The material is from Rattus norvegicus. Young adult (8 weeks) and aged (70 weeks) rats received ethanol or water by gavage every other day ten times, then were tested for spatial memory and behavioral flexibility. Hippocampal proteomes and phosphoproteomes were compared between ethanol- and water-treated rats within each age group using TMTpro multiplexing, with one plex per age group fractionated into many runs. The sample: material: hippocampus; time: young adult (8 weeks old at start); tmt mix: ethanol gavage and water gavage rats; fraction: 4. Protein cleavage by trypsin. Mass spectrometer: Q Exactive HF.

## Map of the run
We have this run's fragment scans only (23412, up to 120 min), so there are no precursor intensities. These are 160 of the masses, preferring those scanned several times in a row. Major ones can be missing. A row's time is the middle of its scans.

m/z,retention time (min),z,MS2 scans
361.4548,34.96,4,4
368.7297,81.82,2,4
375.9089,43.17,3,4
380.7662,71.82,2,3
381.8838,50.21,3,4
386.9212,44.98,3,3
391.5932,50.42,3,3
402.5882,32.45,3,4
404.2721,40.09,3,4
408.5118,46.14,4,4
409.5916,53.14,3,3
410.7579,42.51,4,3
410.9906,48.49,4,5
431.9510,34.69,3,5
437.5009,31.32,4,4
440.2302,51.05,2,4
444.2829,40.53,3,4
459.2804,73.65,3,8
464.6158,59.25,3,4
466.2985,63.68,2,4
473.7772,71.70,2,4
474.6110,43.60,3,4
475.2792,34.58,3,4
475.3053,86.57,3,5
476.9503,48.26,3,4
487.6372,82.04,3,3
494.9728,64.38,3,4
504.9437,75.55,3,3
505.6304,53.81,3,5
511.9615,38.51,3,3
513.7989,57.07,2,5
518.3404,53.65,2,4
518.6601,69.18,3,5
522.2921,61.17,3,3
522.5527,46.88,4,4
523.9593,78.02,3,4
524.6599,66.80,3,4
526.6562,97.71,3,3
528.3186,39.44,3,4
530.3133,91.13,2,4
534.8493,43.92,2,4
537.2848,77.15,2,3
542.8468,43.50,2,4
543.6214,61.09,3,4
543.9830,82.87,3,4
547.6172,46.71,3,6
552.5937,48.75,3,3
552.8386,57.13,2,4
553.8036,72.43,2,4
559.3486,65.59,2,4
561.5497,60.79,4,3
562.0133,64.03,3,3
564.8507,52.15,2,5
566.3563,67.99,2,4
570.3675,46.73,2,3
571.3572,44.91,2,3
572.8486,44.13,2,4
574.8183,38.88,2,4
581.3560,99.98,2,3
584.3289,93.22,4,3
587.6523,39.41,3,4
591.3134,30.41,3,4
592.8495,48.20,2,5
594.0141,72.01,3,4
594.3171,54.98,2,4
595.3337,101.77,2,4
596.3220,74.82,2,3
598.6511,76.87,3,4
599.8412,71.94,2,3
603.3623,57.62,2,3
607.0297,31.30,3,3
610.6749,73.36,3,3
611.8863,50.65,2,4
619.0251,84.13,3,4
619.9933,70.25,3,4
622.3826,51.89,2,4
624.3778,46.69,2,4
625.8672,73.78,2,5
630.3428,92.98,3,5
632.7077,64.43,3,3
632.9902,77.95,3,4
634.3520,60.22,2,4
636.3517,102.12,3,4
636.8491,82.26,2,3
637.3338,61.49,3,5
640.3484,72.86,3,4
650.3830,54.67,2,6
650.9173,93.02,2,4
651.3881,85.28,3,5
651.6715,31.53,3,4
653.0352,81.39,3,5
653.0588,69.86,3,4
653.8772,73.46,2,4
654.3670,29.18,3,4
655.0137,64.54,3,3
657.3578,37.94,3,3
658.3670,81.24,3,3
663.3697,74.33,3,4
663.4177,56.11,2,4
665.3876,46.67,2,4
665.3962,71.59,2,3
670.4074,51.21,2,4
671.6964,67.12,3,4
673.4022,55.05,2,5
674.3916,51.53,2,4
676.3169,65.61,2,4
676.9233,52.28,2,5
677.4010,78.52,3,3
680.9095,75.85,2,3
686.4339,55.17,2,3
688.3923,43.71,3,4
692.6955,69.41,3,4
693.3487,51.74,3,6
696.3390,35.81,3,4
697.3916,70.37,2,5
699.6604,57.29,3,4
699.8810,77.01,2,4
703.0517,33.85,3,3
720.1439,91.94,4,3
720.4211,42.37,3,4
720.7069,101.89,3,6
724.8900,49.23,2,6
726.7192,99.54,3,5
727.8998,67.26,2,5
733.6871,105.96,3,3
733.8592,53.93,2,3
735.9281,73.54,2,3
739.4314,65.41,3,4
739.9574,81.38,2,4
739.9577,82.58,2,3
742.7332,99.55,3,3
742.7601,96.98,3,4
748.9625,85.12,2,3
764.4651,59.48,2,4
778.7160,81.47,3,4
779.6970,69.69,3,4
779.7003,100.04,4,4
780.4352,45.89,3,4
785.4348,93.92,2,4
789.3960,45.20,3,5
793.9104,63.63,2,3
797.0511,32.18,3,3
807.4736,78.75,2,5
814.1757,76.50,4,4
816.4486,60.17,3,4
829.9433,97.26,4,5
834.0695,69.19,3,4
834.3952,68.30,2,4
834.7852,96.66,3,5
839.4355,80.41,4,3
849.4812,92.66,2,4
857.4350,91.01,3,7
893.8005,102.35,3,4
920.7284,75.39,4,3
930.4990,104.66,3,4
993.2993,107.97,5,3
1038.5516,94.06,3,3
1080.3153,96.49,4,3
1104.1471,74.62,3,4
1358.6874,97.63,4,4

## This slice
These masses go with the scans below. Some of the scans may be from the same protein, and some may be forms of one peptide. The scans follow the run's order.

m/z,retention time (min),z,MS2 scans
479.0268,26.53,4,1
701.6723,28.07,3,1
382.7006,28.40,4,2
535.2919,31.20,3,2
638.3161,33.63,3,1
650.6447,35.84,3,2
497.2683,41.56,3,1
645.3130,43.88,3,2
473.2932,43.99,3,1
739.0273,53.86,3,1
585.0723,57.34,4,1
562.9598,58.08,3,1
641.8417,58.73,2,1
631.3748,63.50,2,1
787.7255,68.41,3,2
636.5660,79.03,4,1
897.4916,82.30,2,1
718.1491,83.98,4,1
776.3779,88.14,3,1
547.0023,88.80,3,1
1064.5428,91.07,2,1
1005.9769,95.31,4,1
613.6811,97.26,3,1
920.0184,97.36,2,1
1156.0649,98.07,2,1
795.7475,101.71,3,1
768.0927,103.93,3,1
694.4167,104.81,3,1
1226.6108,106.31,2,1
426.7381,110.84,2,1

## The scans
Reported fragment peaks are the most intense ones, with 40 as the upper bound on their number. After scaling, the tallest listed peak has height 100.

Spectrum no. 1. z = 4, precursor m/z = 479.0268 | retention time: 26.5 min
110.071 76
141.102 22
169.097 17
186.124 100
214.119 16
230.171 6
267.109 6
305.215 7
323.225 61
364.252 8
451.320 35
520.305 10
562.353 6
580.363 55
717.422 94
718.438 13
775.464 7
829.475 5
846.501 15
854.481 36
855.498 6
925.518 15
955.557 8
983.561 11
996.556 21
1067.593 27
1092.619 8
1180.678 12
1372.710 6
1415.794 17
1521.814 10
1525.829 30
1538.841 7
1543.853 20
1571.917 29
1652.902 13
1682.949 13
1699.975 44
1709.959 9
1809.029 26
Peak labels: [(451.320, "y(1) +K(+304.21)"), (580.363, "y(2) +E"), (717.422, "y(3) +H"), (854.481, "y(4) +H"), (925.518, "y(5) +A"), (996.556, "y(6) +A"), (1067.593, "y(7) +A"), (1180.678, "y(8) +L"), (846.501, "b(5)"), (562.353, "y(2)-H2O"), (829.475, "b(5)-NH3"), (214.119, "int(AAA)"), (267.109, "int(HE)"), (110.071, "immonium H"), (305.215, "intact tag")]
Peptide matches:
1) (+304.21)-NVQSLAAAHHEK(+304.21) - 0.99
Protein: Spectrin alpha chain, erythrocytic 1 (Spta1, D4A678)

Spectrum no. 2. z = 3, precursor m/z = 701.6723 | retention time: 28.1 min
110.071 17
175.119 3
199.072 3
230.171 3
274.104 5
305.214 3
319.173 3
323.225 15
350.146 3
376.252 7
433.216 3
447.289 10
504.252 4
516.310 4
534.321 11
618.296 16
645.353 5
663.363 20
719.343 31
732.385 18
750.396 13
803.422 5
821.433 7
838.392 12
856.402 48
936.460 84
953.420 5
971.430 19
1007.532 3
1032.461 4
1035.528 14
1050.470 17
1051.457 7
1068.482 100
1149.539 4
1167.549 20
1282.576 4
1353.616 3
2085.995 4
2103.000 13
Peak labels: [(175.119, "y(1) +R"), (319.173, "y(3) +SG"), (433.216, "y(4) +N"), (504.252, "y(5) +A"), (618.296, "y(6) +N"), (719.343, "y(7) +T"), (856.402, "y(8) +H"), (971.430, "y(9) +D"), (1068.482, "y(10) +P"), (1167.549, "y(11) +V"), (1282.576, "y(12) +D"), (1353.616, "y(13) +A"), (376.252, "b(1) +(+304.21)-A"), (447.289, "b(2) +A"), (534.321, "b(3) +S"), (663.363, "b(4) +E"), (750.396, "b(5) +S"), (821.433, "b(6) +A"), (936.460, "b(7) +D"), (1035.528, "b(8) +V"), (838.392, "y(8)-H2O"), (953.420, "y(9)-H2O"), (1050.470, "y(10)-H2O"), (1051.457, "y(10)-NH3"), (1149.539, "y(11)-H2O"), (516.310, "b(3)-H2O"), (645.353, "b(4)-H2O"), (732.385, "b(5)-H2O"), (803.422, "b(6)-H2O"), (1007.532, "a(8)"), (2103.000, "prec"), (274.104, "int(SAD)"), (350.146, "int(PDH)"), (110.071, "immonium H"), (305.214, "intact tag")]
Peptide matches:
1) (+304.21)-AASESADVPDHTNANSGR - 0.99
Protein: Oxidation resistance protein 1 (Oxr1, Q4V8B0)

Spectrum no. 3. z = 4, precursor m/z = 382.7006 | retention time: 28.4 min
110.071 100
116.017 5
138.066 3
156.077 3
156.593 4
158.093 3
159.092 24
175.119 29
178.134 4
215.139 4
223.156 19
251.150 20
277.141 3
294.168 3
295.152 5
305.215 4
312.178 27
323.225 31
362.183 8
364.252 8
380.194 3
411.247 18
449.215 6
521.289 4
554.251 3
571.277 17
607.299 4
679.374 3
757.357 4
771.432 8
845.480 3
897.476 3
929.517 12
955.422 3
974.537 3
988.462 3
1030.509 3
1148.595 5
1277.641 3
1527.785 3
Peak labels: [(175.119, "y(1) +R"), (312.178, "y(2) +H"), (156.593, "y(2)²⁺"), (411.247, "y(3) +V"), (571.277, "y(4) +C(+57.02)"), (757.357, "y(5) +W"), (771.432, "b(4)"), (158.093, "y(1)-NH3"), (294.168, "y(2)-H2O"), (295.152, "y(2)-NH3"), (554.251, "y(4)-NH3"), (955.422, "y(7)-H2O"), (1527.785, "prec"), (110.071, "immonium H"), (159.092, "immonium W"), (305.215, "intact tag")]
Peptide matches:
1) (+304.21)-HLESWC(+57.02)VHR - 0.99
Protein: NADH dehydrogenase [ubiquinone] 1 beta subcomplex subunit 9 (Ndufb9, B5DER0)

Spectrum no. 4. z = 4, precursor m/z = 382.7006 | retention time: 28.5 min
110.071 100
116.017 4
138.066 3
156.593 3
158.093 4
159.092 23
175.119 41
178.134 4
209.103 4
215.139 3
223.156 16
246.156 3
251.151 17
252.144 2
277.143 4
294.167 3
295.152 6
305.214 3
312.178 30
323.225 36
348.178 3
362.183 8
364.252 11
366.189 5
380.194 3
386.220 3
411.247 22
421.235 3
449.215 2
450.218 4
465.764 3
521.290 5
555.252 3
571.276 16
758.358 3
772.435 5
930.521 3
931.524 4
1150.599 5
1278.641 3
The same precursor as scan 3 and at about the same time. Shared peaks include that scan's y(1), y(2), y(2)²⁺, y(3) and y(4).
Peak labels: [(175.119, "y(1) +R"), (312.178, "y(2) +H"), (156.593, "y(2)²⁺"), (411.247, "y(3) +V"), (571.276, "y(4) +C(+57.02)"), (386.220, "b(4)²⁺"), (158.093, "y(1)-NH3"), (294.167, "y(2)-H2O"), (295.152, "y(2)-NH3"), (110.071, "immonium H"), (159.092, "immonium W"), (305.214, "intact tag")]
Peptide matches:
1) (+304.21)-HLESWC(+57.02)VHR - 0.99
Protein: NADH dehydrogenase [ubiquinone] 1 beta subcomplex subunit 9 (Ndufb9, B5DER0)

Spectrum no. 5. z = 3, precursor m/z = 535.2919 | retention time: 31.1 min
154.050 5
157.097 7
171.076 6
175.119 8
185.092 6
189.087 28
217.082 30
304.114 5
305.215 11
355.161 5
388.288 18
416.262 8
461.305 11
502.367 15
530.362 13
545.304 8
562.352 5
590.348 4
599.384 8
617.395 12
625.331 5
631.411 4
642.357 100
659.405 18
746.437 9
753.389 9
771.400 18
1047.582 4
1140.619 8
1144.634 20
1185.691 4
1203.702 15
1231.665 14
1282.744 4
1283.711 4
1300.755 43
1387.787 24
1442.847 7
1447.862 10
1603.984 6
Peak labels: [(175.119, "y(1) +R"), (416.262, "y(3) +QL"), (545.304, "y(4) +E"), (642.357, "y(5) +P"), (771.400, "y(6) +E"), (1203.702, "y(7) +K(+304.21)"), (1300.755, "y(8) +P"), (1387.787, "y(9) +S"), (217.082, "b(2) +SE"), (304.114, "b(3) +S"), (625.331, "y(5)-NH3"), (753.389, "y(6)-H2O"), (1185.691, "y(7)-H2O"), (1282.744, "y(8)-H2O"), (189.087, "a(2)"), (157.097, "int(SP-CO)"), (185.092, "int(SP)"), (355.161, "int(PEQ)"), (502.367, "int(PK(+304.21)-CO)"), (530.362, "int(PK(+304.21))"), (562.352, "int(K(+304.21)E)"), (599.384, "int(SPK(+304.21)-H2O)"), (617.395, "int(SPK(+304.21))"), (659.405, "int(PK(+304.21)E)"), (746.437, "int(ESPK(+304.21))"), (305.215, "intact tag")]
Peptide matches:
1) SESPK(+304.21)EPEQLR - 0.99
Protein: Heterogeneous nuclear ribonucleoprotein A1 (Hnrnpa1, P04256)

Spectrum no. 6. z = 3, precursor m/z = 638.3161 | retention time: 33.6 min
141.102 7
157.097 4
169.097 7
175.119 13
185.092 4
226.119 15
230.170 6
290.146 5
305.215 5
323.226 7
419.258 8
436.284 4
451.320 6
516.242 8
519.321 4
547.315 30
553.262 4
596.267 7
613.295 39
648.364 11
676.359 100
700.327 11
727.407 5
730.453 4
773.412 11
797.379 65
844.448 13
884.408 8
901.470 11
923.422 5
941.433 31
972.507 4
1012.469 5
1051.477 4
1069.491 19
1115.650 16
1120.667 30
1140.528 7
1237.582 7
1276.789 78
Peak labels: [(175.119, "y(1) +R"), (290.146, "y(2) +D"), (516.242, "y(4) +PE"), (613.295, "y(5) +P"), (700.327, "y(6) +S"), (797.379, "y(7) +P"), (884.408, "y(8) +S"), (941.433, "y(9) +G"), (1012.469, "y(10) +A"), (1069.491, "y(11) +G"), (1140.528, "y(12) +A"), (1237.582, "y(13) +P"), (419.258, "b(2) +(+304.21)-GG"), (547.315, "b(3) +Q"), (676.359, "b(4) +E"), (773.412, "b(5) +P"), (844.448, "b(6) +A"), (901.470, "b(7) +G"), (972.507, "b(8) +A"), (596.267, "y(5)-NH3"), (923.422, "y(9)-H2O"), (1051.477, "y(11)-H2O"), (519.321, "a(3)"), (648.364, "a(4)"), (141.102, "int(PA-CO)"), (157.097, "int(SP-CO)"), (169.097, "int(PA)"), (185.092, "int(SP)"), (226.119, "int(PAG)"), (305.215, "intact tag")]
Peptide matches:
1) (+304.21)-GGQEPAGAGSPSPPEDR - 0.99
Protein: Protocadherin 1 (Pcdh1, A0A8I5XVV3)

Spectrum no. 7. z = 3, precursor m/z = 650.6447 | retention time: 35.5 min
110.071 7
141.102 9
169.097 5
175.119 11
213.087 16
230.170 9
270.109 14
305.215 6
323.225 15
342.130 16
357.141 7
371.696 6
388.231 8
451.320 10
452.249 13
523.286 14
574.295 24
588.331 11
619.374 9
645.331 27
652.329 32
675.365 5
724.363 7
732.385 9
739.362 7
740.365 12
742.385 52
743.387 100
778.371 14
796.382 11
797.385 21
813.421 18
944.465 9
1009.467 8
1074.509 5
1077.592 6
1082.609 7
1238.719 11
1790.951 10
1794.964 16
Peak labels: [(175.119, "y(1) +R"), (388.231, "y(4) +AAA"), (574.295, "y(6) +GE"), (645.331, "y(7) +A"), (742.385, "y(8) +P"), (371.696, "y(8)²⁺"), (813.421, "y(9) +A"), (452.249, "b(1) +(+304.21)-M(+15.99)"), (523.286, "b(2) +A"), (652.329, "b(3) +E"), (739.362, "b(4) +S"), (796.382, "b(5) +G"), (588.331, "b(3)-CH4SO"), (675.365, "b(4)-CH4SO"), (732.385, "b(5)-CH4SO"), (778.371, "b(5)-H2O"), (944.465, "b(7)-CH4SO"), (141.102, "int(AP-CO)"), (169.097, "int(AP)"), (213.087, "int(PD)"), (270.109, "int(GPD)"), (342.130, "int(PDE)"), (357.141, "int(SGPD)"), (305.215, "intact tag")]
Peptide matches:
1) (+304.21)-M(+15.99)AESGPDEAPAGEAAAR - 0.99
Protein: Oxidation resistance protein 1 (Oxr1, Q4V8B0)

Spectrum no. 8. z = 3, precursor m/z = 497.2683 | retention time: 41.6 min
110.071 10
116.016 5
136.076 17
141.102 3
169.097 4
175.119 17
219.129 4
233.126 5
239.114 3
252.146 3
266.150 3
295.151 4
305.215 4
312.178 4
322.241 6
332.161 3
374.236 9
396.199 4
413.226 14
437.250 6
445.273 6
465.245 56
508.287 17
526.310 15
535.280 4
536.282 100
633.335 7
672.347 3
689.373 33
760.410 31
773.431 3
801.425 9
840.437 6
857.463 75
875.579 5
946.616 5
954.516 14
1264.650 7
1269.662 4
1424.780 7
Peak labels: [(175.119, "y(1) +R"), (312.178, "y(2) +H"), (413.226, "y(3) +T"), (526.310, "y(4) +L"), (689.373, "y(5) +Y"), (760.410, "y(6) +A"), (857.463, "y(7) +P"), (954.516, "y(8) +P"), (465.245, "b(1) +(+304.21)-C(+57.02)"), (536.282, "b(2) +A"), (633.335, "b(3) +P"), (801.425, "b(5) +PA"), (295.151, "y(2)-NH3"), (396.199, "y(3)-NH3"), (672.347, "y(5)-NH3"), (840.437, "y(7)-NH3"), (437.250, "a(1)"), (508.287, "a(2)"), (773.431, "a(5)"), (141.102, "int(AP-CO)"), (169.097, "int(AP)"), (239.114, "int(TH)"), (266.150, "int(APP)"), (332.161, "int(PAY)"), (110.071, "immonium H"), (136.076, "immonium Y"), (305.215, "intact tag")]
Peptide matches:
1) (+304.21)-C(+57.02)APPAYLTHR - 0.99
Protein: NADH dehydrogenase [ubiquinone] 1 beta subcomplex subunit 9 (Ndufb9, B5DER0)

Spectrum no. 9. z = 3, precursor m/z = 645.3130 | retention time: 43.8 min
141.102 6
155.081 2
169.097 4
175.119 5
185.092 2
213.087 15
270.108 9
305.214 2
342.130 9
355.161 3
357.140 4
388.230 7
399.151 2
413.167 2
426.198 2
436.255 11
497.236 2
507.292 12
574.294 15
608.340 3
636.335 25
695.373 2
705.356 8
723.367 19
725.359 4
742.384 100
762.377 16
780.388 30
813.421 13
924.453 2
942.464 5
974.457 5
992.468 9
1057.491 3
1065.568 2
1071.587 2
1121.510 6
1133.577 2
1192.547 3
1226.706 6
Relative to scan 7, this peptide measures about 16.00 Da lighter. Shared peaks include scan 7's y(1), y(4), y(6), y(8) and y(9). Shifted by that mass: scan 7's b(1) to 436.255, b(2) to 507.292, b(3) to 636.335, b(4) to 723.367, b(5) to 780.388.
Peak labels: [(175.119, "y(1) +R"), (388.230, "y(4) +AAA"), (574.294, "y(6) +GE"), (742.384, "y(8) +PA"), (813.421, "y(9) +A"), (942.464, "y(10) +E"), (1057.491, "y(11) +D"), (436.255, "b(1) +(+304.21)-M"), (507.292, "b(2) +A"), (636.335, "b(3) +E"), (723.367, "b(4) +S"), (780.388, "b(5) +G"), (992.468, "b(7) +PD"), (1121.510, "b(8) +E"), (1192.547, "b(9) +A"), (725.359, "y(8)-NH3"), (924.453, "y(10)-H2O"), (705.356, "b(4)-H2O"), (762.377, "b(5)-H2O"), (974.457, "b(7)-H2O"), (608.340, "a(3)"), (695.373, "a(4)"), (141.102, "int(AP-CO)"), (155.081, "int(GP)"), (169.097, "int(AP)"), (185.092, "int(PD-CO)"), (213.087, "int(PD)"), (270.108, "int(GPD)"), (342.130, "int(PDE)"), (355.161, "int(PAGE)"), (357.140, "int(SGPD)"), (399.151, "int(GPDE)"), (413.167, "int(PDEA)"), (426.198, "int(PAGEA)"), (497.236, "int(PAGEAA)"), (305.214, "intact tag")]
Peptide matches:
1) (+304.21)-MAESGPDEAPAGEAAAR - 0.99
Protein: Oxidation resistance protein 1 (Oxr1, Q4V8B0)

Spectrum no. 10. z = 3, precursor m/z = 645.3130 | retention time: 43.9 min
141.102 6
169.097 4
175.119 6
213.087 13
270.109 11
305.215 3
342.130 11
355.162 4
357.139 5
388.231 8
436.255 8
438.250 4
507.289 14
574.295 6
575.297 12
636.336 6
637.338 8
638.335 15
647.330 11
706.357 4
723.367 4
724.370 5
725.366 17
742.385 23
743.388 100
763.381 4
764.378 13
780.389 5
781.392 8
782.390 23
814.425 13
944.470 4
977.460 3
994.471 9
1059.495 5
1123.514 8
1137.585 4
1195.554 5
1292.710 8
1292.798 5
Same precursor as scan 9 and at about the same time. The peaks in common include that scan's b(2), b(3), b(4), b(5), y(1), y(4), y(6) and y(8).
Peak labels: [(175.119, "y(1) +R"), (388.231, "y(4) +AAA"), (574.295, "y(6) +GE"), (742.385, "y(8) +PA"), (436.255, "b(1) +(+304.21)-M"), (507.289, "b(2) +A"), (636.336, "b(3) +E"), (723.367, "b(4) +S"), (780.389, "b(5) +G"), (724.370, "y(8)-H2O"), (270.109, "int(GPD)"), (342.130, "int(PDE)"), (355.162, "int(PAGE)"), (357.139, "int(SGPD)"), (305.215, "intact tag")]
Peptide matches:
1) (+304.21)-MAESGPDEAPAGEAAAR - 0.99
Protein: Oxidation resistance protein 1 (Oxr1, Q4V8B0)

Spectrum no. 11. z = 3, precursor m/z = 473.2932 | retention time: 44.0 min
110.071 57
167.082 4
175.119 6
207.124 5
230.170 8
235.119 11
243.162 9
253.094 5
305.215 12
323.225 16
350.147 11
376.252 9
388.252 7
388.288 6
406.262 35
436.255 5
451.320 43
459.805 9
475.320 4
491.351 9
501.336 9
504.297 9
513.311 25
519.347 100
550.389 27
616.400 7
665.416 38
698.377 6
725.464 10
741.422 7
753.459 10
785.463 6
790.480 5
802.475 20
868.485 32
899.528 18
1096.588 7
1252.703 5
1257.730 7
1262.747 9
Peak labels: [(451.320, "y(1) +K(+304.21)"), (550.389, "y(2) +V"), (665.416, "y(3) +D"), (802.475, "y(4) +H"), (899.528, "y(5) +P"), (406.262, "b(1) +(+304.21)-T"), (519.347, "b(2) +L"), (616.400, "b(3) +P"), (753.459, "b(4) +H"), (868.485, "b(5) +D"), (501.336, "b(2)-H2O"), (491.351, "a(2)"), (725.464, "a(4)"), (207.124, "int(PH-CO)"), (235.119, "int(PH)"), (253.094, "int(HD)"), (350.147, "int(PHD)"), (110.071, "immonium H"), (305.215, "intact tag")]
Peptide matches:
1) (+304.21)-TLPHDVK(+304.21) - 0.99
Protein: KIAA1671 homolog (Kiaa1671, A0A0G2JZ88)

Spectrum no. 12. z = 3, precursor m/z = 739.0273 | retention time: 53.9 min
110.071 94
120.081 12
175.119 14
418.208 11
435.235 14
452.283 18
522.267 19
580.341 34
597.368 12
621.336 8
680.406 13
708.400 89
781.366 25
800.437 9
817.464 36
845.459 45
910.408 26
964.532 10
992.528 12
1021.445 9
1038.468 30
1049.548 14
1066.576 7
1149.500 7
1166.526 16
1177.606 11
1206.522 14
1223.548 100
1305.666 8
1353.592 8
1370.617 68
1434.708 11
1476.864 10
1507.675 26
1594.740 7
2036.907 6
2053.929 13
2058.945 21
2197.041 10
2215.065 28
Peak labels: [(175.119, "y(1) +R"), (435.235, "y(3) +PY"), (522.267, "y(4) +S"), (621.336, "y(5) +V"), (781.366, "y(6) +C(+57.02)"), (910.408, "y(7) +E"), (1038.468, "y(8) +Q"), (1166.526, "y(9) +Q"), (1223.548, "y(10) +G"), (1370.617, "y(11) +F"), (1507.675, "y(12) +H"), (452.283, "b(1) +(+304.21)-F"), (580.341, "b(2) +Q"), (708.400, "b(3) +Q"), (845.459, "b(4) +H"), (992.528, "b(5) +F"), (1049.548, "b(6) +G"), (1177.606, "b(7) +Q"), (1305.666, "b(8) +Q"), (1434.708, "b(9) +E"), (1594.740, "b(10) +C(+57.02)"), (418.208, "y(3)-NH3"), (1021.445, "y(8)-NH3"), (1149.500, "y(9)-NH3"), (1206.522, "y(10)-NH3"), (1353.592, "y(11)-NH3"), (680.406, "a(3)"), (817.464, "a(4)"), (964.532, "a(5)"), (2215.065, "prec"), (110.071, "immonium H"), (120.081, "immonium F")]
Peptide matches:
1) (+304.21)-FQQHFGQQEC(+57.02)VSPYR - 0.99
Protein: Adenomatous polyposis coli protein (Apc, P70478)

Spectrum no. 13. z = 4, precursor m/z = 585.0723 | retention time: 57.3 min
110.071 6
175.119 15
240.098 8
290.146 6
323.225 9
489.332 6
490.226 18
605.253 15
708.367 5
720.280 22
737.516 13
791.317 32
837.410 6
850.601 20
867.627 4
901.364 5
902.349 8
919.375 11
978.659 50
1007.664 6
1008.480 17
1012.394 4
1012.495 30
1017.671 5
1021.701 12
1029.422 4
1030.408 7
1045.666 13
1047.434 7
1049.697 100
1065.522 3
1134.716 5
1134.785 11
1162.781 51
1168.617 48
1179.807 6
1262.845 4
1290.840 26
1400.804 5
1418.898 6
Peak labels: [(175.119, "y(1) +R"), (290.146, "y(2) +D"), (490.226, "y(4) +AE"), (605.253, "y(5) +D"), (720.280, "y(6) +D"), (791.317, "y(7) +A"), (919.375, "y(8) +Q"), (1047.434, "y(9) +Q"), (737.516, "b(1) +(+304.21)-K(+304.21)"), (850.601, "b(2) +I"), (978.659, "b(3) +Q"), (1049.697, "b(4) +A"), (1162.781, "b(5) +L"), (1290.840, "b(6) +Q"), (1418.898, "b(7) +Q"), (901.364, "y(8)-H2O"), (902.349, "y(8)-NH3"), (1029.422, "y(9)-H2O"), (1030.408, "y(9)-NH3"), (1021.701, "a(4)"), (1134.785, "a(5)"), (1262.845, "a(6)")]
Peptide matches:
1) (+304.21)-K(+304.21)IQALQQQADDAEDR - 0.99
Protein: Tropomyosin alpha-4 chain (Tpm4, P09495)

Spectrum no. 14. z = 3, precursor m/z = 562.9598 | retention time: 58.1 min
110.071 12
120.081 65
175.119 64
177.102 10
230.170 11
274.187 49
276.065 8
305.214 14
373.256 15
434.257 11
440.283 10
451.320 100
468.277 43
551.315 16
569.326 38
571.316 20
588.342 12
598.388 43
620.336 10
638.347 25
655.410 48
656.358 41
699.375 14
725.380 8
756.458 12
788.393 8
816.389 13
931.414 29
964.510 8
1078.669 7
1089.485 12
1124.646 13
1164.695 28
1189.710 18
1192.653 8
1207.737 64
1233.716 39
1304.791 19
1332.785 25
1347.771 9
Peak labels: [(451.320, "y(1) +K(+304.21)"), (598.388, "y(2) +F"), (655.410, "y(3) +G"), (756.458, "y(4) +T"), (468.277, "b(1) +(+304.21)-Y"), (569.326, "b(2) +T"), (656.358, "b(3) +S"), (816.389, "b(4) +C(+57.02)"), (931.414, "b(5) +D"), (1089.485, "b(7) +TG"), (551.315, "b(2)-H2O"), (638.347, "b(3)-H2O"), (440.283, "a(1)"), (788.393, "a(4)"), (276.065, "int(C(+57.02)D)"), (120.081, "immonium F"), (305.214, "intact tag")]
Peptide matches:
1) (+304.21)-YTSC(+57.02)DTGFK(+304.21) - 0.99
Protein: Cytosolic purine 5'-nucleotidase (Nt5c2, D3ZMY7)

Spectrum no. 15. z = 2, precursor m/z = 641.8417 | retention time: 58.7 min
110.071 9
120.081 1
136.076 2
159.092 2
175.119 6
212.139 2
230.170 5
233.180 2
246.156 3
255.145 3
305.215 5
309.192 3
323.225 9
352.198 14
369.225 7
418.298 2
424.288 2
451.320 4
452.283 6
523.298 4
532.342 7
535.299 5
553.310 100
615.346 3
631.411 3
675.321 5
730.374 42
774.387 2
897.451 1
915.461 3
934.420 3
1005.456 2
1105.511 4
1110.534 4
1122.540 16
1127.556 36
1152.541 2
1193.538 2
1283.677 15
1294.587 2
Peak labels: [(175.119, "y(1) +R"), (369.225, "y(3) +PP"), (553.310, "y(5) +PS"), (452.283, "b(1) +(+304.21)-F"), (615.346, "b(2) +Y"), (730.374, "b(3) +D"), (255.145, "y(2)-NH3"), (352.198, "y(3)-NH3"), (535.299, "y(5)-H2O"), (424.288, "a(1)"), (120.081, "immonium F"), (136.076, "immonium Y"), (305.215, "intact tag")]
Peptide matches:
1) (+304.21)-FYDPSPPR - 0.98
Protein: Coiled coil domain containing 88A (Ccdc88a, A0ABK0LW68)

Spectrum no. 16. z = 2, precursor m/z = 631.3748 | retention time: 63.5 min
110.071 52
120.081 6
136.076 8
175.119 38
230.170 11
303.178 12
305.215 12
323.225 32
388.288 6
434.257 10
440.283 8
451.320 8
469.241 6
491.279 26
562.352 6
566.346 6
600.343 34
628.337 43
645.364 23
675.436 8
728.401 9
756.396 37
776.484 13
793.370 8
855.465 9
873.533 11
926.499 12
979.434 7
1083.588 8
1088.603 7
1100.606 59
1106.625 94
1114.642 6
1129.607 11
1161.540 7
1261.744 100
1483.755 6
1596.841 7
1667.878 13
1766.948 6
Peak labels: [(175.119, "y(1) +R"), (562.352, "b(3) +(+304.21)-SLG"), (675.436, "b(4) +L"), (776.484, "b(5) +T"), (873.533, "b(6) +P"), (469.241, "y(4)-NH3"), (1261.744, "prec"), (305.215, "intact tag")]
Peptide matches:
1) (+304.21)-SLGLTPVDR - 0.90
Protein: F-actin monooxygenase (Mical3, A0A8I6A4K7)

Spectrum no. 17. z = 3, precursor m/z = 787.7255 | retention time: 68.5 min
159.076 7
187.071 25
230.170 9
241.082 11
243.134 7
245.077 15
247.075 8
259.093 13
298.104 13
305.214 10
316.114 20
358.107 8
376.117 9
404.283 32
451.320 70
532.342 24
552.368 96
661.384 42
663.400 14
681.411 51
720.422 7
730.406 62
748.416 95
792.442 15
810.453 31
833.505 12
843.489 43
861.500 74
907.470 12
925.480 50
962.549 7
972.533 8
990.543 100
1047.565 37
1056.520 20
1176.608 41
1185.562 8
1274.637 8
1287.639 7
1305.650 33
Peak labels: [(451.320, "y(1) +K(+304.21)"), (552.368, "y(2) +T"), (681.411, "y(3) +E"), (810.453, "y(4) +E"), (925.480, "y(5) +D"), (1056.520, "y(6) +M"), (1185.562, "y(7) +E"), (404.283, "b(1) +(+304.21)-V"), (532.342, "b(2) +Q"), (661.384, "b(3) +E"), (748.416, "b(4) +S"), (861.500, "b(5) +L"), (990.543, "b(6) +E"), (1047.565, "b(7) +G"), (1176.608, "b(8) +E"), (1305.650, "b(9) +E"), (663.400, "y(3)-H2O"), (792.442, "y(4)-H2O"), (907.470, "y(5)-H2O"), (730.406, "b(4)-H2O"), (843.489, "b(5)-H2O"), (972.533, "b(6)-H2O"), (1287.639, "b(9)-H2O"), (720.422, "a(4)"), (833.505, "a(5)"), (962.549, "a(6)"), (159.076, "int(EG-CO)"), (187.071, "int(EG)"), (241.082, "int(EE-H2O)"), (243.134, "int(LE)"), (245.077, "int(DE)"), (247.075, "int(MD)"), (259.093, "int(EE)"), (298.104, "int(EGE-H2O)"), (316.114, "int(EGE)"), (358.107, "int(EMD-H2O)"), (376.117, "int(EMD)"), (305.214, "intact tag")]
Peptide matches:
1) (+304.21)-VQESLEGEEMDEETK(+304.21) - 0.99
Protein: Zinc finger FYVE domain-containing protein 1 (Zfyve1, D4A3T4)

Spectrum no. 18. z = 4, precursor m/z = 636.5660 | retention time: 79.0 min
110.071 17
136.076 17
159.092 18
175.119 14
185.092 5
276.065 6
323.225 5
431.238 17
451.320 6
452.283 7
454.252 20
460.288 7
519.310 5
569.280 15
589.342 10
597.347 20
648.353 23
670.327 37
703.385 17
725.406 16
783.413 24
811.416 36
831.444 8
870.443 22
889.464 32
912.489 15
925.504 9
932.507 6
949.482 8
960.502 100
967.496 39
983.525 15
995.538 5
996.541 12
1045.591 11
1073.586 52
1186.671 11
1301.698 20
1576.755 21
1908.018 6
Peak labels: [(175.119, "y(1) +R"), (454.252, "y(4) +AAH"), (569.280, "y(5) +D"), (670.327, "y(6) +T"), (783.413, "y(7) +L"), (870.443, "y(8) +S"), (967.496, "y(9) +P"), (452.283, "b(1) +(+304.21)-F"), (589.342, "b(2) +H"), (703.385, "b(4) +GG"), (889.464, "b(5) +W"), (960.502, "b(6) +A"), (1073.586, "b(7) +L"), (1186.671, "b(8) +I"), (1301.698, "b(9) +D"), (1576.755, "b(11) +C(+57.02)D"), (949.482, "y(9)-H2O"), (932.507, "a(6)"), (1045.591, "a(7)"), (185.092, "int(PS)"), (276.065, "int(DC(+57.02))"), (110.071, "immonium H"), (159.092, "immonium W")]
Peptide matches:
1) (+304.21)-FHGGWALIDC(+57.02)DPSLTDAAHR - 0.99
Protein: Inositol polyphosphate-5-phosphatase F (Inpp5f, A0A8I5ZLP4)
Looks chimeric with: (+304.21)-VDEYLAWQHTALR/3 at m/z 636.01, with y(4) 460.288, b(2) 519.310, y(5) 597.347, b(3) 648.353, y(6) 725.406, b(4) 811.416, b(6) 995.538

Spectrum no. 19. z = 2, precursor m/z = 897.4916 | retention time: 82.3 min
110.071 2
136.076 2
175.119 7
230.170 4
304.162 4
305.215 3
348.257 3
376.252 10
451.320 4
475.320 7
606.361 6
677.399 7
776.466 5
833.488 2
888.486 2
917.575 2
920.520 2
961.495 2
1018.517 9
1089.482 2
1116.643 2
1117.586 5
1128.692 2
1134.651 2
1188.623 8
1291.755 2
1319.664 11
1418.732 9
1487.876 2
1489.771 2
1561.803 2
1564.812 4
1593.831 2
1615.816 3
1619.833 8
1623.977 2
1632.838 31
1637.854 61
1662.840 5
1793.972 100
Peak labels: [(175.119, "y(1) +R"), (304.162, "y(2) +E"), (961.495, "y(8)"), (1018.517, "y(9) +G"), (1117.586, "y(10) +V"), (1188.623, "y(11) +A"), (1319.664, "y(12) +M"), (1418.732, "y(13) +V"), (376.252, "b(1) +(+304.21)-A"), (475.320, "b(2) +V"), (606.361, "b(3) +M"), (677.399, "b(4) +A"), (776.466, "b(5) +V"), (833.488, "b(6) +G"), (920.520, "b(7) +S"), (1134.651, "b(9) +LT"), (1116.643, "b(9)-H2O"), (348.257, "a(1)"), (888.486, "prec-H2O²⁺"), (1793.972, "prec"), (305.215, "intact tag")]
Peptide matches:
1) (+304.21)-AVMAVGSLTINEER - 0.99
Protein: Glutamate receptor ionotropic, NMDA 2A (Grin2a, Q00959)

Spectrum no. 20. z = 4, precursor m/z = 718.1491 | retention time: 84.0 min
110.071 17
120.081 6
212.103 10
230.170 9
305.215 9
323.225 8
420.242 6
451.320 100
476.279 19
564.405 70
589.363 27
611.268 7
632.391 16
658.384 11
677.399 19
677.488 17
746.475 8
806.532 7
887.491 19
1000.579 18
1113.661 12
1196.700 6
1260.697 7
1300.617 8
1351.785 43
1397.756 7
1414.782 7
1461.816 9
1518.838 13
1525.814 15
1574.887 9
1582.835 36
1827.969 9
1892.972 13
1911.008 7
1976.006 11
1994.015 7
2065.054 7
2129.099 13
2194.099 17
Peak labels: [(451.320, "y(1) +K(+304.21)"), (564.405, "y(2) +I"), (677.488, "y(3) +L"), (806.532, "y(4) +E"), (476.279, "b(2) +(+304.21)-GN"), (589.363, "b(3) +L"), (887.491, "b(6) +SPN"), (1000.579, "b(7) +L"), (1113.661, "b(8) +L"), (1260.697, "b(9) +M(+15.99)"), (1397.756, "b(10) +H"), (1525.814, "b(11) +Q"), (1582.835, "b(12) +G"), (658.384, "b(4)-H2O"), (1196.700, "b(9)-CH4SO"), (1461.816, "b(11)-CH4SO"), (1518.838, "b(12)-CH4SO"), (1827.969, "b(15)-CH4SO"), (1976.006, "b(16)-NH3"), (2129.099, "b(18)-CH4SO"), (212.103, "int(PN)"), (611.268, "int(PPDTAE)"), (110.071, "immonium H"), (305.215, "intact tag")]
Peptide matches:
1) (+304.21)-GNLSPNLLM(+15.99)HQGPPDTAELIK(+304.21) - 0.99
Protein: Alpha-ketoglutarate dehydrogenase subunit 4 (Kgd4, A0A8I6AK02)

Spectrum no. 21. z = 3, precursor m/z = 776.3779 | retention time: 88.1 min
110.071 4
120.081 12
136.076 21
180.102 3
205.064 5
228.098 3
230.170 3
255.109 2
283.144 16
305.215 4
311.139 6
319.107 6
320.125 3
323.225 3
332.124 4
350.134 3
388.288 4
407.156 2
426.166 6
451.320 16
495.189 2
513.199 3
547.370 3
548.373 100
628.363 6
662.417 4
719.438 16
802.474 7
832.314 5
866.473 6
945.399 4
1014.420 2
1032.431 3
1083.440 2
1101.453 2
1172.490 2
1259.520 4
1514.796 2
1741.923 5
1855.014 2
Peak labels: [(451.320, "y(1) +K(+304.21)"), (548.373, "y(2) +P"), (662.417, "y(3) +N"), (719.438, "y(4) +G"), (866.473, "y(5) +M(+15.99)"), (311.139, "b(2) +YF"), (426.166, "b(3) +D"), (513.199, "b(4) +S"), (832.314, "b(7) +FGD"), (945.399, "b(8) +L"), (1032.431, "b(9) +S"), (802.474, "y(5)-CH4SO"), (495.189, "b(4)-H2O"), (1014.420, "b(9)-H2O"), (1101.453, "b(10)-H2O"), (1172.490, "b(11)-H2O"), (1259.520, "b(12)-H2O"), (283.144, "a(2)"), (205.064, "int(M(+15.99)G)"), (319.107, "int(M(+15.99)GN)"), (320.125, "int(FGD)"), (332.124, "int(FDS-H2O)"), (350.134, "int(FDS)"), (407.156, "int(DSFG)"), (120.081, "immonium F"), (136.076, "immonium Y"), (305.215, "intact tag")]
Peptide matches:
1) YFDSFGDLSSASAIM(+15.99)GNPK(+304.21) - 0.99
Protein: Hemoglobin subunit beta-1 (Hbb, P02091) (or a close relative)

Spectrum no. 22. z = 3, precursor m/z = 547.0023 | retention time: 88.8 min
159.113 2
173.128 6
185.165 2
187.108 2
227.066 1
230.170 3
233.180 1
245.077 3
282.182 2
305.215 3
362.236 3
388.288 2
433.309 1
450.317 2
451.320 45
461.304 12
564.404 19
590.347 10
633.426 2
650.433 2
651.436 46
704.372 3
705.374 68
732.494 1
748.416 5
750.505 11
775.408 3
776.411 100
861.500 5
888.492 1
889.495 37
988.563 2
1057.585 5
Peak labels: [(451.320, "y(1) +K(+304.21)"), (564.404, "y(2) +L"), (651.436, "y(3) +S"), (750.505, "y(4) +V"), (362.236, "b(1) +(+304.21)-G"), (461.304, "b(2) +V"), (590.347, "b(3) +E"), (705.374, "b(4) +D"), (776.411, "b(5) +A"), (889.495, "b(6) +L"), (988.563, "b(7) +V"), (633.426, "y(3)-H2O"), (732.494, "y(4)-H2O"), (1057.585, "b(8)-H2O"), (433.309, "a(2)"), (748.416, "a(5)"), (861.500, "a(6)"), (159.113, "int(VS-CO)"), (187.108, "int(VS)"), (227.066, "int(ED-H2O)"), (245.077, "int(ED)"), (305.215, "intact tag")]
Peptide matches:
1) (+304.21)-GVEDALVSLK(+304.21) - 0.99
Protein: Glutamate receptor ionotropic, NMDA 2A (Grin2a, Q00959)

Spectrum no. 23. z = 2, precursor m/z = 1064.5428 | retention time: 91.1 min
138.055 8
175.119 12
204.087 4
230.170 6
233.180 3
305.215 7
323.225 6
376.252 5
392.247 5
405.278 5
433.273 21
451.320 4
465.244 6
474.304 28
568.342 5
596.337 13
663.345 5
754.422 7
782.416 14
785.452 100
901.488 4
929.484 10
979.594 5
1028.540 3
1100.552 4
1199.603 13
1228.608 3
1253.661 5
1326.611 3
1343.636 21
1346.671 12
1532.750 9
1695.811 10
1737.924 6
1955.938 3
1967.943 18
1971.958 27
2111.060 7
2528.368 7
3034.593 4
Peak labels: [(175.119, "y(1) +R"), (474.304, "y(4) +TVV"), (785.452, "y(7) +PVD"), (1028.540, "y(9) +QD"), (1199.603, "y(11) +GN"), (1346.671, "y(12) +F"), (1532.750, "y(13) +W"), (1695.811, "y(14) +Y"), (433.273, "b(1) +(+304.21)-Q"), (596.337, "b(2) +Y"), (782.416, "b(3) +W"), (929.484, "b(4) +F"), (1100.552, "b(6) +GN"), (1228.608, "b(7) +Q"), (1343.636, "b(8) +D"), (1326.611, "b(8)-NH3"), (405.278, "a(1)"), (568.342, "a(2)"), (754.422, "a(3)"), (901.488, "a(4)"), (305.215, "intact tag")]
Peptide matches:
1) (+304.21)-QYWFGNQDPVDTVVR - 0.99
Protein: Zinc finger FYVE domain-containing protein 1 (Zfyve1, D4A3T4)

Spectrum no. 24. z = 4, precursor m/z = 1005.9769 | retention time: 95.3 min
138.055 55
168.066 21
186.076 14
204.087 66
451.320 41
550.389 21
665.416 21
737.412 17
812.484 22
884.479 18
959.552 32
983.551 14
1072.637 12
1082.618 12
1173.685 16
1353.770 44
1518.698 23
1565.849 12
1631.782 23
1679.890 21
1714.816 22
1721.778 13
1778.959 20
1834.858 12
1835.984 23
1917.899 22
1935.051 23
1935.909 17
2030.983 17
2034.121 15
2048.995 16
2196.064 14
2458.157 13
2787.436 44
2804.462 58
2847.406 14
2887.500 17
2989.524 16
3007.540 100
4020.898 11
Peak labels: nothing assigned
Peptide matches: no peptide assigned

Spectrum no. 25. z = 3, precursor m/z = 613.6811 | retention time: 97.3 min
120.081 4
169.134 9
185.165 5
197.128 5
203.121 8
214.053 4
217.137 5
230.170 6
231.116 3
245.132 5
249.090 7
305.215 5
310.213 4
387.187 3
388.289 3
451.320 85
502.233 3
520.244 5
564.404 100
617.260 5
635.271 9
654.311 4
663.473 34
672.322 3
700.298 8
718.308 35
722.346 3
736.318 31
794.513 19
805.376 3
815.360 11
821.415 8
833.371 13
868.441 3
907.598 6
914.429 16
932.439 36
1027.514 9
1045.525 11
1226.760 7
Peak labels: [(451.320, "y(1) +K(+304.21)"), (564.404, "y(2) +I"), (663.473, "y(3) +V"), (794.513, "y(4) +M"), (907.598, "y(5) +L"), (249.090, "b(2) +TM(+15.99)"), (520.244, "b(5) +TGL"), (635.271, "b(6) +D"), (736.318, "b(7) +T"), (833.371, "b(8) +P"), (932.439, "b(9) +V"), (1045.525, "b(10) +L"), (502.233, "b(5)-H2O"), (617.260, "b(6)-H2O"), (672.322, "b(7)-CH4SO"), (718.308, "b(7)-H2O"), (815.360, "b(8)-H2O"), (868.441, "b(9)-CH4SO"), (914.429, "b(9)-H2O"), (1027.514, "b(10)-H2O"), (805.376, "a(8)"), (169.134, "int(PV-CO)"), (197.128, "int(PV)"), (203.121, "int(MV-CO)"), (217.137, "int(LM-CO)"), (231.116, "int(MV)"), (245.132, "int(LM)"), (310.213, "int(PVL)"), (387.187, "int(TGLD)"), (305.215, "intact tag")]
Peptide matches:
1) TM(+15.99)TGLDTPVLMVIK(+304.21) - 0.99
Protein: Oxidation resistance protein 1 (Oxr1, Q4V8B0)

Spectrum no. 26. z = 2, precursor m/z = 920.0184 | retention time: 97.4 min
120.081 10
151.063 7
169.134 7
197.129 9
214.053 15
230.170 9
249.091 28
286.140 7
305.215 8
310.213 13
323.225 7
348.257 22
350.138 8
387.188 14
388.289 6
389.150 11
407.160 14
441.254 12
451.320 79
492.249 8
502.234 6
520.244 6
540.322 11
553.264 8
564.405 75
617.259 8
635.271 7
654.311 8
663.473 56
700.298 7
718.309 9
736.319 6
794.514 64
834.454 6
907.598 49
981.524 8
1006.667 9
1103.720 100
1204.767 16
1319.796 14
Same neutral mass as scan 25, at another charge and at about the same time. Recurring here: scan 25's b(5), b(6), b(7), y(1), y(2), y(3), y(4) and y(5).
Peak labels: [(451.320, "y(1) +K(+304.21)"), (564.405, "y(2) +I"), (663.473, "y(3) +V"), (794.514, "y(4) +M"), (907.598, "y(5) +L"), (1006.667, "y(6) +V"), (1103.720, "y(7) +P"), (1204.767, "y(8) +T"), (1319.796, "y(9) +D"), (249.091, "b(2) +TM(+15.99)"), (350.138, "b(3) +T"), (407.160, "b(4) +G"), (520.244, "b(5) +L"), (635.271, "b(6) +D"), (736.319, "b(7) +T"), (286.140, "b(3)-CH4SO"), (389.150, "b(4)-H2O"), (502.234, "b(5)-H2O"), (617.259, "b(6)-H2O"), (718.309, "b(7)-H2O"), (981.524, "b(10)-CH4SO"), (492.249, "a(5)"), (169.134, "int(PV-CO)"), (197.129, "int(PV)"), (310.213, "int(PVL)"), (387.188, "int(TGLD)"), (441.254, "int(PVLM)"), (540.322, "int(PVLMV)"), (305.215, "intact tag")]
Peptide matches:
1) TM(+15.99)TGLDTPVLMVIK(+304.21) - 0.99
Protein: Oxidation resistance protein 1 (Oxr1, Q4V8B0)

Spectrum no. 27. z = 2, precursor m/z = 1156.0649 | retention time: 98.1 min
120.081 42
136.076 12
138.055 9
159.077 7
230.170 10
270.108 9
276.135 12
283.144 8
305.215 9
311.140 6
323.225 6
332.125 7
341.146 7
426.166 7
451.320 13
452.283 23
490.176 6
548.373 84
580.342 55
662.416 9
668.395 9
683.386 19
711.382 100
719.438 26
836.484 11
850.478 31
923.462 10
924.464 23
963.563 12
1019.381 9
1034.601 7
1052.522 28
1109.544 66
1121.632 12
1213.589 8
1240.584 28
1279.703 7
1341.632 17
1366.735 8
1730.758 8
Against scan 21, the neutral mass is about 16.00 Da lighter. The peaks in common include that scan's b(2), b(3), y(1), y(2), y(3) and y(4). Moved by the same mass: that scan's y(5) to 850.478.
Peak labels: [(451.320, "y(1) +K(+304.21)"), (548.373, "y(2) +P"), (662.416, "y(3) +N"), (719.438, "y(4) +G"), (850.478, "y(5) +M"), (963.563, "y(6) +I"), (1034.601, "y(7) +A"), (1121.632, "y(8) +S"), (1279.703, "y(10) +SA"), (1366.735, "y(11) +S"), (311.140, "b(2) +YF"), (426.166, "b(3) +D"), (283.144, "a(2)"), (120.081, "immonium F"), (136.076, "immonium Y"), (305.215, "intact tag")]
Peptide matches:
1) YFDSFGDLSSASAIMGNPK(+304.21) - 0.99
Protein: Hemoglobin subunit beta-1 (Hbb, P02091) (or a close relative)

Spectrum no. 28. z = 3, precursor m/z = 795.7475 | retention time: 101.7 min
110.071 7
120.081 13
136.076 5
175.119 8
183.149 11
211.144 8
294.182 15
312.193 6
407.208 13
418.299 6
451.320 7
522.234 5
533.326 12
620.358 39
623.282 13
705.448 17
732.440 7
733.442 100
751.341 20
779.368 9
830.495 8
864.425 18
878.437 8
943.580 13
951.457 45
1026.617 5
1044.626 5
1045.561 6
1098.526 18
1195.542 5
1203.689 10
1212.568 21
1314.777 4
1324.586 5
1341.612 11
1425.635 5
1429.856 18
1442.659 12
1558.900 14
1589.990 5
Peak labels: [(175.119, "y(1) +R"), (407.208, "y(3) +MT"), (522.234, "y(4) +D"), (623.282, "y(5) +T"), (751.341, "y(6) +Q"), (864.425, "y(7) +L"), (951.457, "y(8) +S"), (1098.526, "y(9) +F"), (1212.568, "y(10) +N"), (1341.612, "y(11) +E"), (1442.659, "y(12) +T"), (418.299, "b(1) +(+304.21)-I"), (533.326, "b(2) +D"), (620.358, "b(3) +S"), (733.442, "b(4) +L"), (830.495, "b(5) +P"), (943.580, "b(6) +L"), (1044.626, "b(7) +T"), (1195.542, "y(10)-NH3"), (1324.586, "y(11)-NH3"), (1425.635, "y(12)-NH3"), (1026.617, "b(7)-H2O"), (705.448, "a(4)"), (183.149, "int(LP-CO)"), (211.144, "int(LP)"), (294.182, "int(PLT-H2O)"), (312.193, "int(PLT)"), (120.081, "immonium F")]
Peptide matches:
1) (+304.21)-IDSLPLTENFSLQTDMTR - 0.99
Protein: Adenomatous polyposis coli protein (Apc, P70478)

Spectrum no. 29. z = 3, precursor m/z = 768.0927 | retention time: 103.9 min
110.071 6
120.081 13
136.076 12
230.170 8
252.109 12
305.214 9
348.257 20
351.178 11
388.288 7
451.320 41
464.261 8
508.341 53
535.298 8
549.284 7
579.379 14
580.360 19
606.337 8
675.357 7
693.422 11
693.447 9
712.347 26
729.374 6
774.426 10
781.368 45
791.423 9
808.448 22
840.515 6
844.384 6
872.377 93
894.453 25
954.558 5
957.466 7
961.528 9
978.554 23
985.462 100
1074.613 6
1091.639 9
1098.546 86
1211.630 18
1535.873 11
Peak labels: [(451.320, "y(1) +K(+304.21)"), (508.341, "y(2) +G"), (579.379, "y(3) +A"), (693.422, "y(4) +N"), (808.448, "y(5) +D"), (978.554, "y(7) +GL"), (1091.639, "y(8) +L"), (549.284, "b(2) +(+304.21)-DE"), (712.347, "b(3) +Y"), (872.377, "b(4) +C(+57.02)"), (985.462, "b(5) +I"), (1098.546, "b(6) +L"), (1211.630, "b(7) +I"), (791.423, "y(5)-NH3"), (961.528, "y(7)-NH3"), (1074.613, "y(8)-NH3"), (844.384, "a(4)"), (957.466, "a(5)"), (136.076, "immonium Y"), (305.214, "intact tag")]
Peptide matches:
1) (+304.21)-DEYC(+57.02)ILILGLDNAGK(+304.21) - 0.99
Protein: ADP-ribosylation factor-related protein 1 (Arfrp1, Q63055)

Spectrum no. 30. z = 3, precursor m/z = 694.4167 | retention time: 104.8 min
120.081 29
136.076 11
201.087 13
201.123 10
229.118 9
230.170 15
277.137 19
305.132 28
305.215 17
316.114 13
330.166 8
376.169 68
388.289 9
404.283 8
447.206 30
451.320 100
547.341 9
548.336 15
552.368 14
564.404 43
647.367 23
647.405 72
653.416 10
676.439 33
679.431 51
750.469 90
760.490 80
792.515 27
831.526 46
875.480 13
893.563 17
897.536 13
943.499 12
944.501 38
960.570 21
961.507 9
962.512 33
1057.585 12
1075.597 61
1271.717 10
Peak labels: [(451.320, "y(1) +K(+304.21)"), (564.404, "y(2) +L"), (679.431, "y(3) +D"), (792.515, "y(4) +L"), (893.563, "y(5) +T"), (404.283, "b(1) +(+304.21)-V"), (548.336, "b(3) +GS"), (647.405, "b(4) +V"), (760.490, "b(5) +L"), (831.526, "b(6) +A"), (960.570, "b(7) +E"), (1075.597, "b(8) +D"), (1057.585, "b(8)-H2O"), (1271.717, "b(10)-H2O"), (201.087, "int(AE)"), (201.123, "int(DL-CO)"), (229.118, "int(DL)"), (316.114, "int(AED)"), (330.166, "int(DLT)"), (305.215, "intact tag")]
Peptide matches:
1) (+304.21)-VGSVLAEDLTLDLK(+304.21) - 0.99
Protein: Adenomatous polyposis coli protein (Apc, P70478)

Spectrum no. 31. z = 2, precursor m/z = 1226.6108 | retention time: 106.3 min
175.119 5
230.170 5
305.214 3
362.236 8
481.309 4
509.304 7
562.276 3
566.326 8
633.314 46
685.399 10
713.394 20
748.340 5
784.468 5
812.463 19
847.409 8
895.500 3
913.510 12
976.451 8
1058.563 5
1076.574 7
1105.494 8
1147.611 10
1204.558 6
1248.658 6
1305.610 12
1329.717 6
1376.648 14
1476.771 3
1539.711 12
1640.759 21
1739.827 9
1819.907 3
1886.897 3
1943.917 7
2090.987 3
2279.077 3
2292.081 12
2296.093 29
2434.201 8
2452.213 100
Peak labels: [(175.119, "y(1) +R"), (562.276, "y(5)"), (633.314, "y(6) +A"), (748.340, "y(7) +D"), (847.409, "y(8) +V"), (976.451, "y(9) +E"), (1105.494, "y(10) +E"), (1204.558, "y(11) +V"), (1305.610, "y(12) +T"), (1376.648, "y(13) +A"), (1539.711, "y(14) +Y"), (1640.759, "y(15) +T"), (1739.827, "y(16) +V"), (1886.897, "y(17) +F"), (1943.917, "y(18) +G"), (2090.987, "y(19) +F"), (362.236, "b(1) +(+304.21)-G"), (509.304, "b(2) +F"), (566.326, "b(3) +G"), (713.394, "b(4) +F"), (812.463, "b(5) +V"), (913.510, "b(6) +T"), (1076.574, "b(7) +Y"), (1147.611, "b(8) +A"), (1248.658, "b(9) +T"), (1476.771, "b(11) +VE"), (1819.907, "b(14) +EVD"), (895.500, "b(6)-H2O"), (1058.563, "b(7)-H2O"), (1329.717, "b(10)-H2O"), (481.309, "a(2)"), (685.399, "a(4)"), (784.468, "a(5)"), (2452.213, "prec"), (305.214, "intact tag")]
Peptide matches:
1) (+304.21)-GFGFVTYATVEEVDAAMNAR - 0.99
Protein: Heterogeneous nuclear ribonucleoprotein A1 (Hnrnpa1, P04256)

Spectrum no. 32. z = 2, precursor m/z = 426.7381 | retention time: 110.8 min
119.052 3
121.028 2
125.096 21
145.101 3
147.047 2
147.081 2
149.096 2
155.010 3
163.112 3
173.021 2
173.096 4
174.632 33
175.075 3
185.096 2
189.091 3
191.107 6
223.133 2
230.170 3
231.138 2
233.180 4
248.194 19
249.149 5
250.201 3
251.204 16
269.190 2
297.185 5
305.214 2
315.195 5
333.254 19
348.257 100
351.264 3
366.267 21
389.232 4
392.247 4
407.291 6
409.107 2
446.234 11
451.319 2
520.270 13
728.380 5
Peak labels: nothing assigned
Peptide matches: unknown

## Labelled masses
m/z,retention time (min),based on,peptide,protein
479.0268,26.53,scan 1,(+304.21)-NVQSLAAAHHEK(+304.21),Spta1
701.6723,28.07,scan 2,(+304.21)-AASESADVPDHTNANSGR,Oxr1
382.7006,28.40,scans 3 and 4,(+304.21)-HLESWC(+57.02)VHR,Ndufb9
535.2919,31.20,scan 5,SESPK(+304.21)EPEQLR,Hnrnpa1
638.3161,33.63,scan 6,(+304.21)-GGQEPAGAGSPSPPEDR,Pcdh1
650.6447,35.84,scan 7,(+304.21)-M(+15.99)AESGPDEAPAGEAAAR,Oxr1
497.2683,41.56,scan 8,(+304.21)-C(+57.02)APPAYLTHR,Ndufb9
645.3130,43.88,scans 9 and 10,(+304.21)-MAESGPDEAPAGEAAAR,Oxr1
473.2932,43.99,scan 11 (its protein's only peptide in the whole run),(+304.21)-TLPHDVK(+304.21),KIAA1671 homolog (A0A0G2JZ88) (rests on one peptide)
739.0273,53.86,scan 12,(+304.21)-FQQHFGQQEC(+57.02)VSPYR,Apc
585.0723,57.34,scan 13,(+304.21)-K(+304.21)IQALQQQADDAEDR,Tpm4
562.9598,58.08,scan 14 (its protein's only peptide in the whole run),(+304.21)-YTSC(+57.02)DTGFK(+304.21),Nt5c2 (rests on one peptide)
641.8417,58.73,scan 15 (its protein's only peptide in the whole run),(+304.21)-FYDPSPPR,Ccdc88a (rests on one peptide)
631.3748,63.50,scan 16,(+304.21)-SLGLTPVDR,Mical3
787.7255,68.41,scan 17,(+304.21)-VQESLEGEEMDEETK(+304.21),Zfyve1
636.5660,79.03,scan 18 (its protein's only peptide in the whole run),(+304.21)-FHGGWALIDC(+57.02)DPSLTDAAHR,Inpp5f (rests on one peptide)
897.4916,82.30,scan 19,(+304.21)-AVMAVGSLTINEER,Grin2a
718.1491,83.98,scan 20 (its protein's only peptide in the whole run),(+304.21)-GNLSPNLLM(+15.99)HQGPPDTAELIK(+304.21),Kgd4 (rests on one peptide)
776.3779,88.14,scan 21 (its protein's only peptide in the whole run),YFDSFGDLSSASAIM(+15.99)GNPK(+304.21),Hbb (or a close relative) (rests on one peptide)
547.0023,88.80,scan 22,(+304.21)-GVEDALVSLK(+304.21),Grin2a
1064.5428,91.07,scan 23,(+304.21)-QYWFGNQDPVDTVVR,Zfyve1
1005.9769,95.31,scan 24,unassigned,-
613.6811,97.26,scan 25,TM(+15.99)TGLDTPVLMVIK(+304.21),Oxr1
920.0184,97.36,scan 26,TM(+15.99)TGLDTPVLMVIK(+304.21),Oxr1
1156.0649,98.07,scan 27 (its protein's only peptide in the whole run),YFDSFGDLSSASAIMGNPK(+304.21),Hbb (or a close relative) (rests on one peptide)
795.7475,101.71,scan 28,(+304.21)-IDSLPLTENFSLQTDMTR,Apc
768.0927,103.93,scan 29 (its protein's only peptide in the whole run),(+304.21)-DEYC(+57.02)ILILGLDNAGK(+304.21),Arfrp1 (rests on one peptide)
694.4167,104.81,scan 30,(+304.21)-VGSVLAEDLTLDLK(+304.21),Apc
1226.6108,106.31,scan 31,(+304.21)-GFGFVTYATVEEVDAAMNAR,Hnrnpa1
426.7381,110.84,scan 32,unassigned,-

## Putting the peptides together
- Scans 2, 7, 9, 10, 25 and 26: 3 peptides of Oxidation resistance protein 1 (Oxr1, Q4V8B0). These scans cover residues 376-393, 626-642 and 720-733 of its 839 residues.
- Scans 3, 4 and 8: 2 peptides of NADH dehydrogenase [ubiquinone] 1 beta subcomplex subunit 9 (Ndufb9, B5DER0). These scans cover residues 4-13 and 26-34 of its 179 residues.
- Scans 5 and 31: 2 peptides of Heterogeneous nuclear ribonucleoprotein A1 (Hnrnpa1, P04256). These scans cover residues 4-14 and 56-75 of its 320 residues.
- Scans 12, 28 and 30: 3 peptides of Adenomatous polyposis coli protein (Apc, P70478). These scans cover residues 167-184, 1087-1101 and 2067-2080 of its 2842 residues.
- Scans 17 and 23: 2 peptides of Zinc finger FYVE domain-containing protein 1 (Zfyve1, D4A3T4). These scans cover residues 126-140 and 522-536 of its 777 residues.
- Scans 19 and 22: 2 peptides of Glutamate receptor ionotropic, NMDA 2A (Grin2a, Q00959). These scans cover residues 505-518 and 712-721 of its 1464 residues.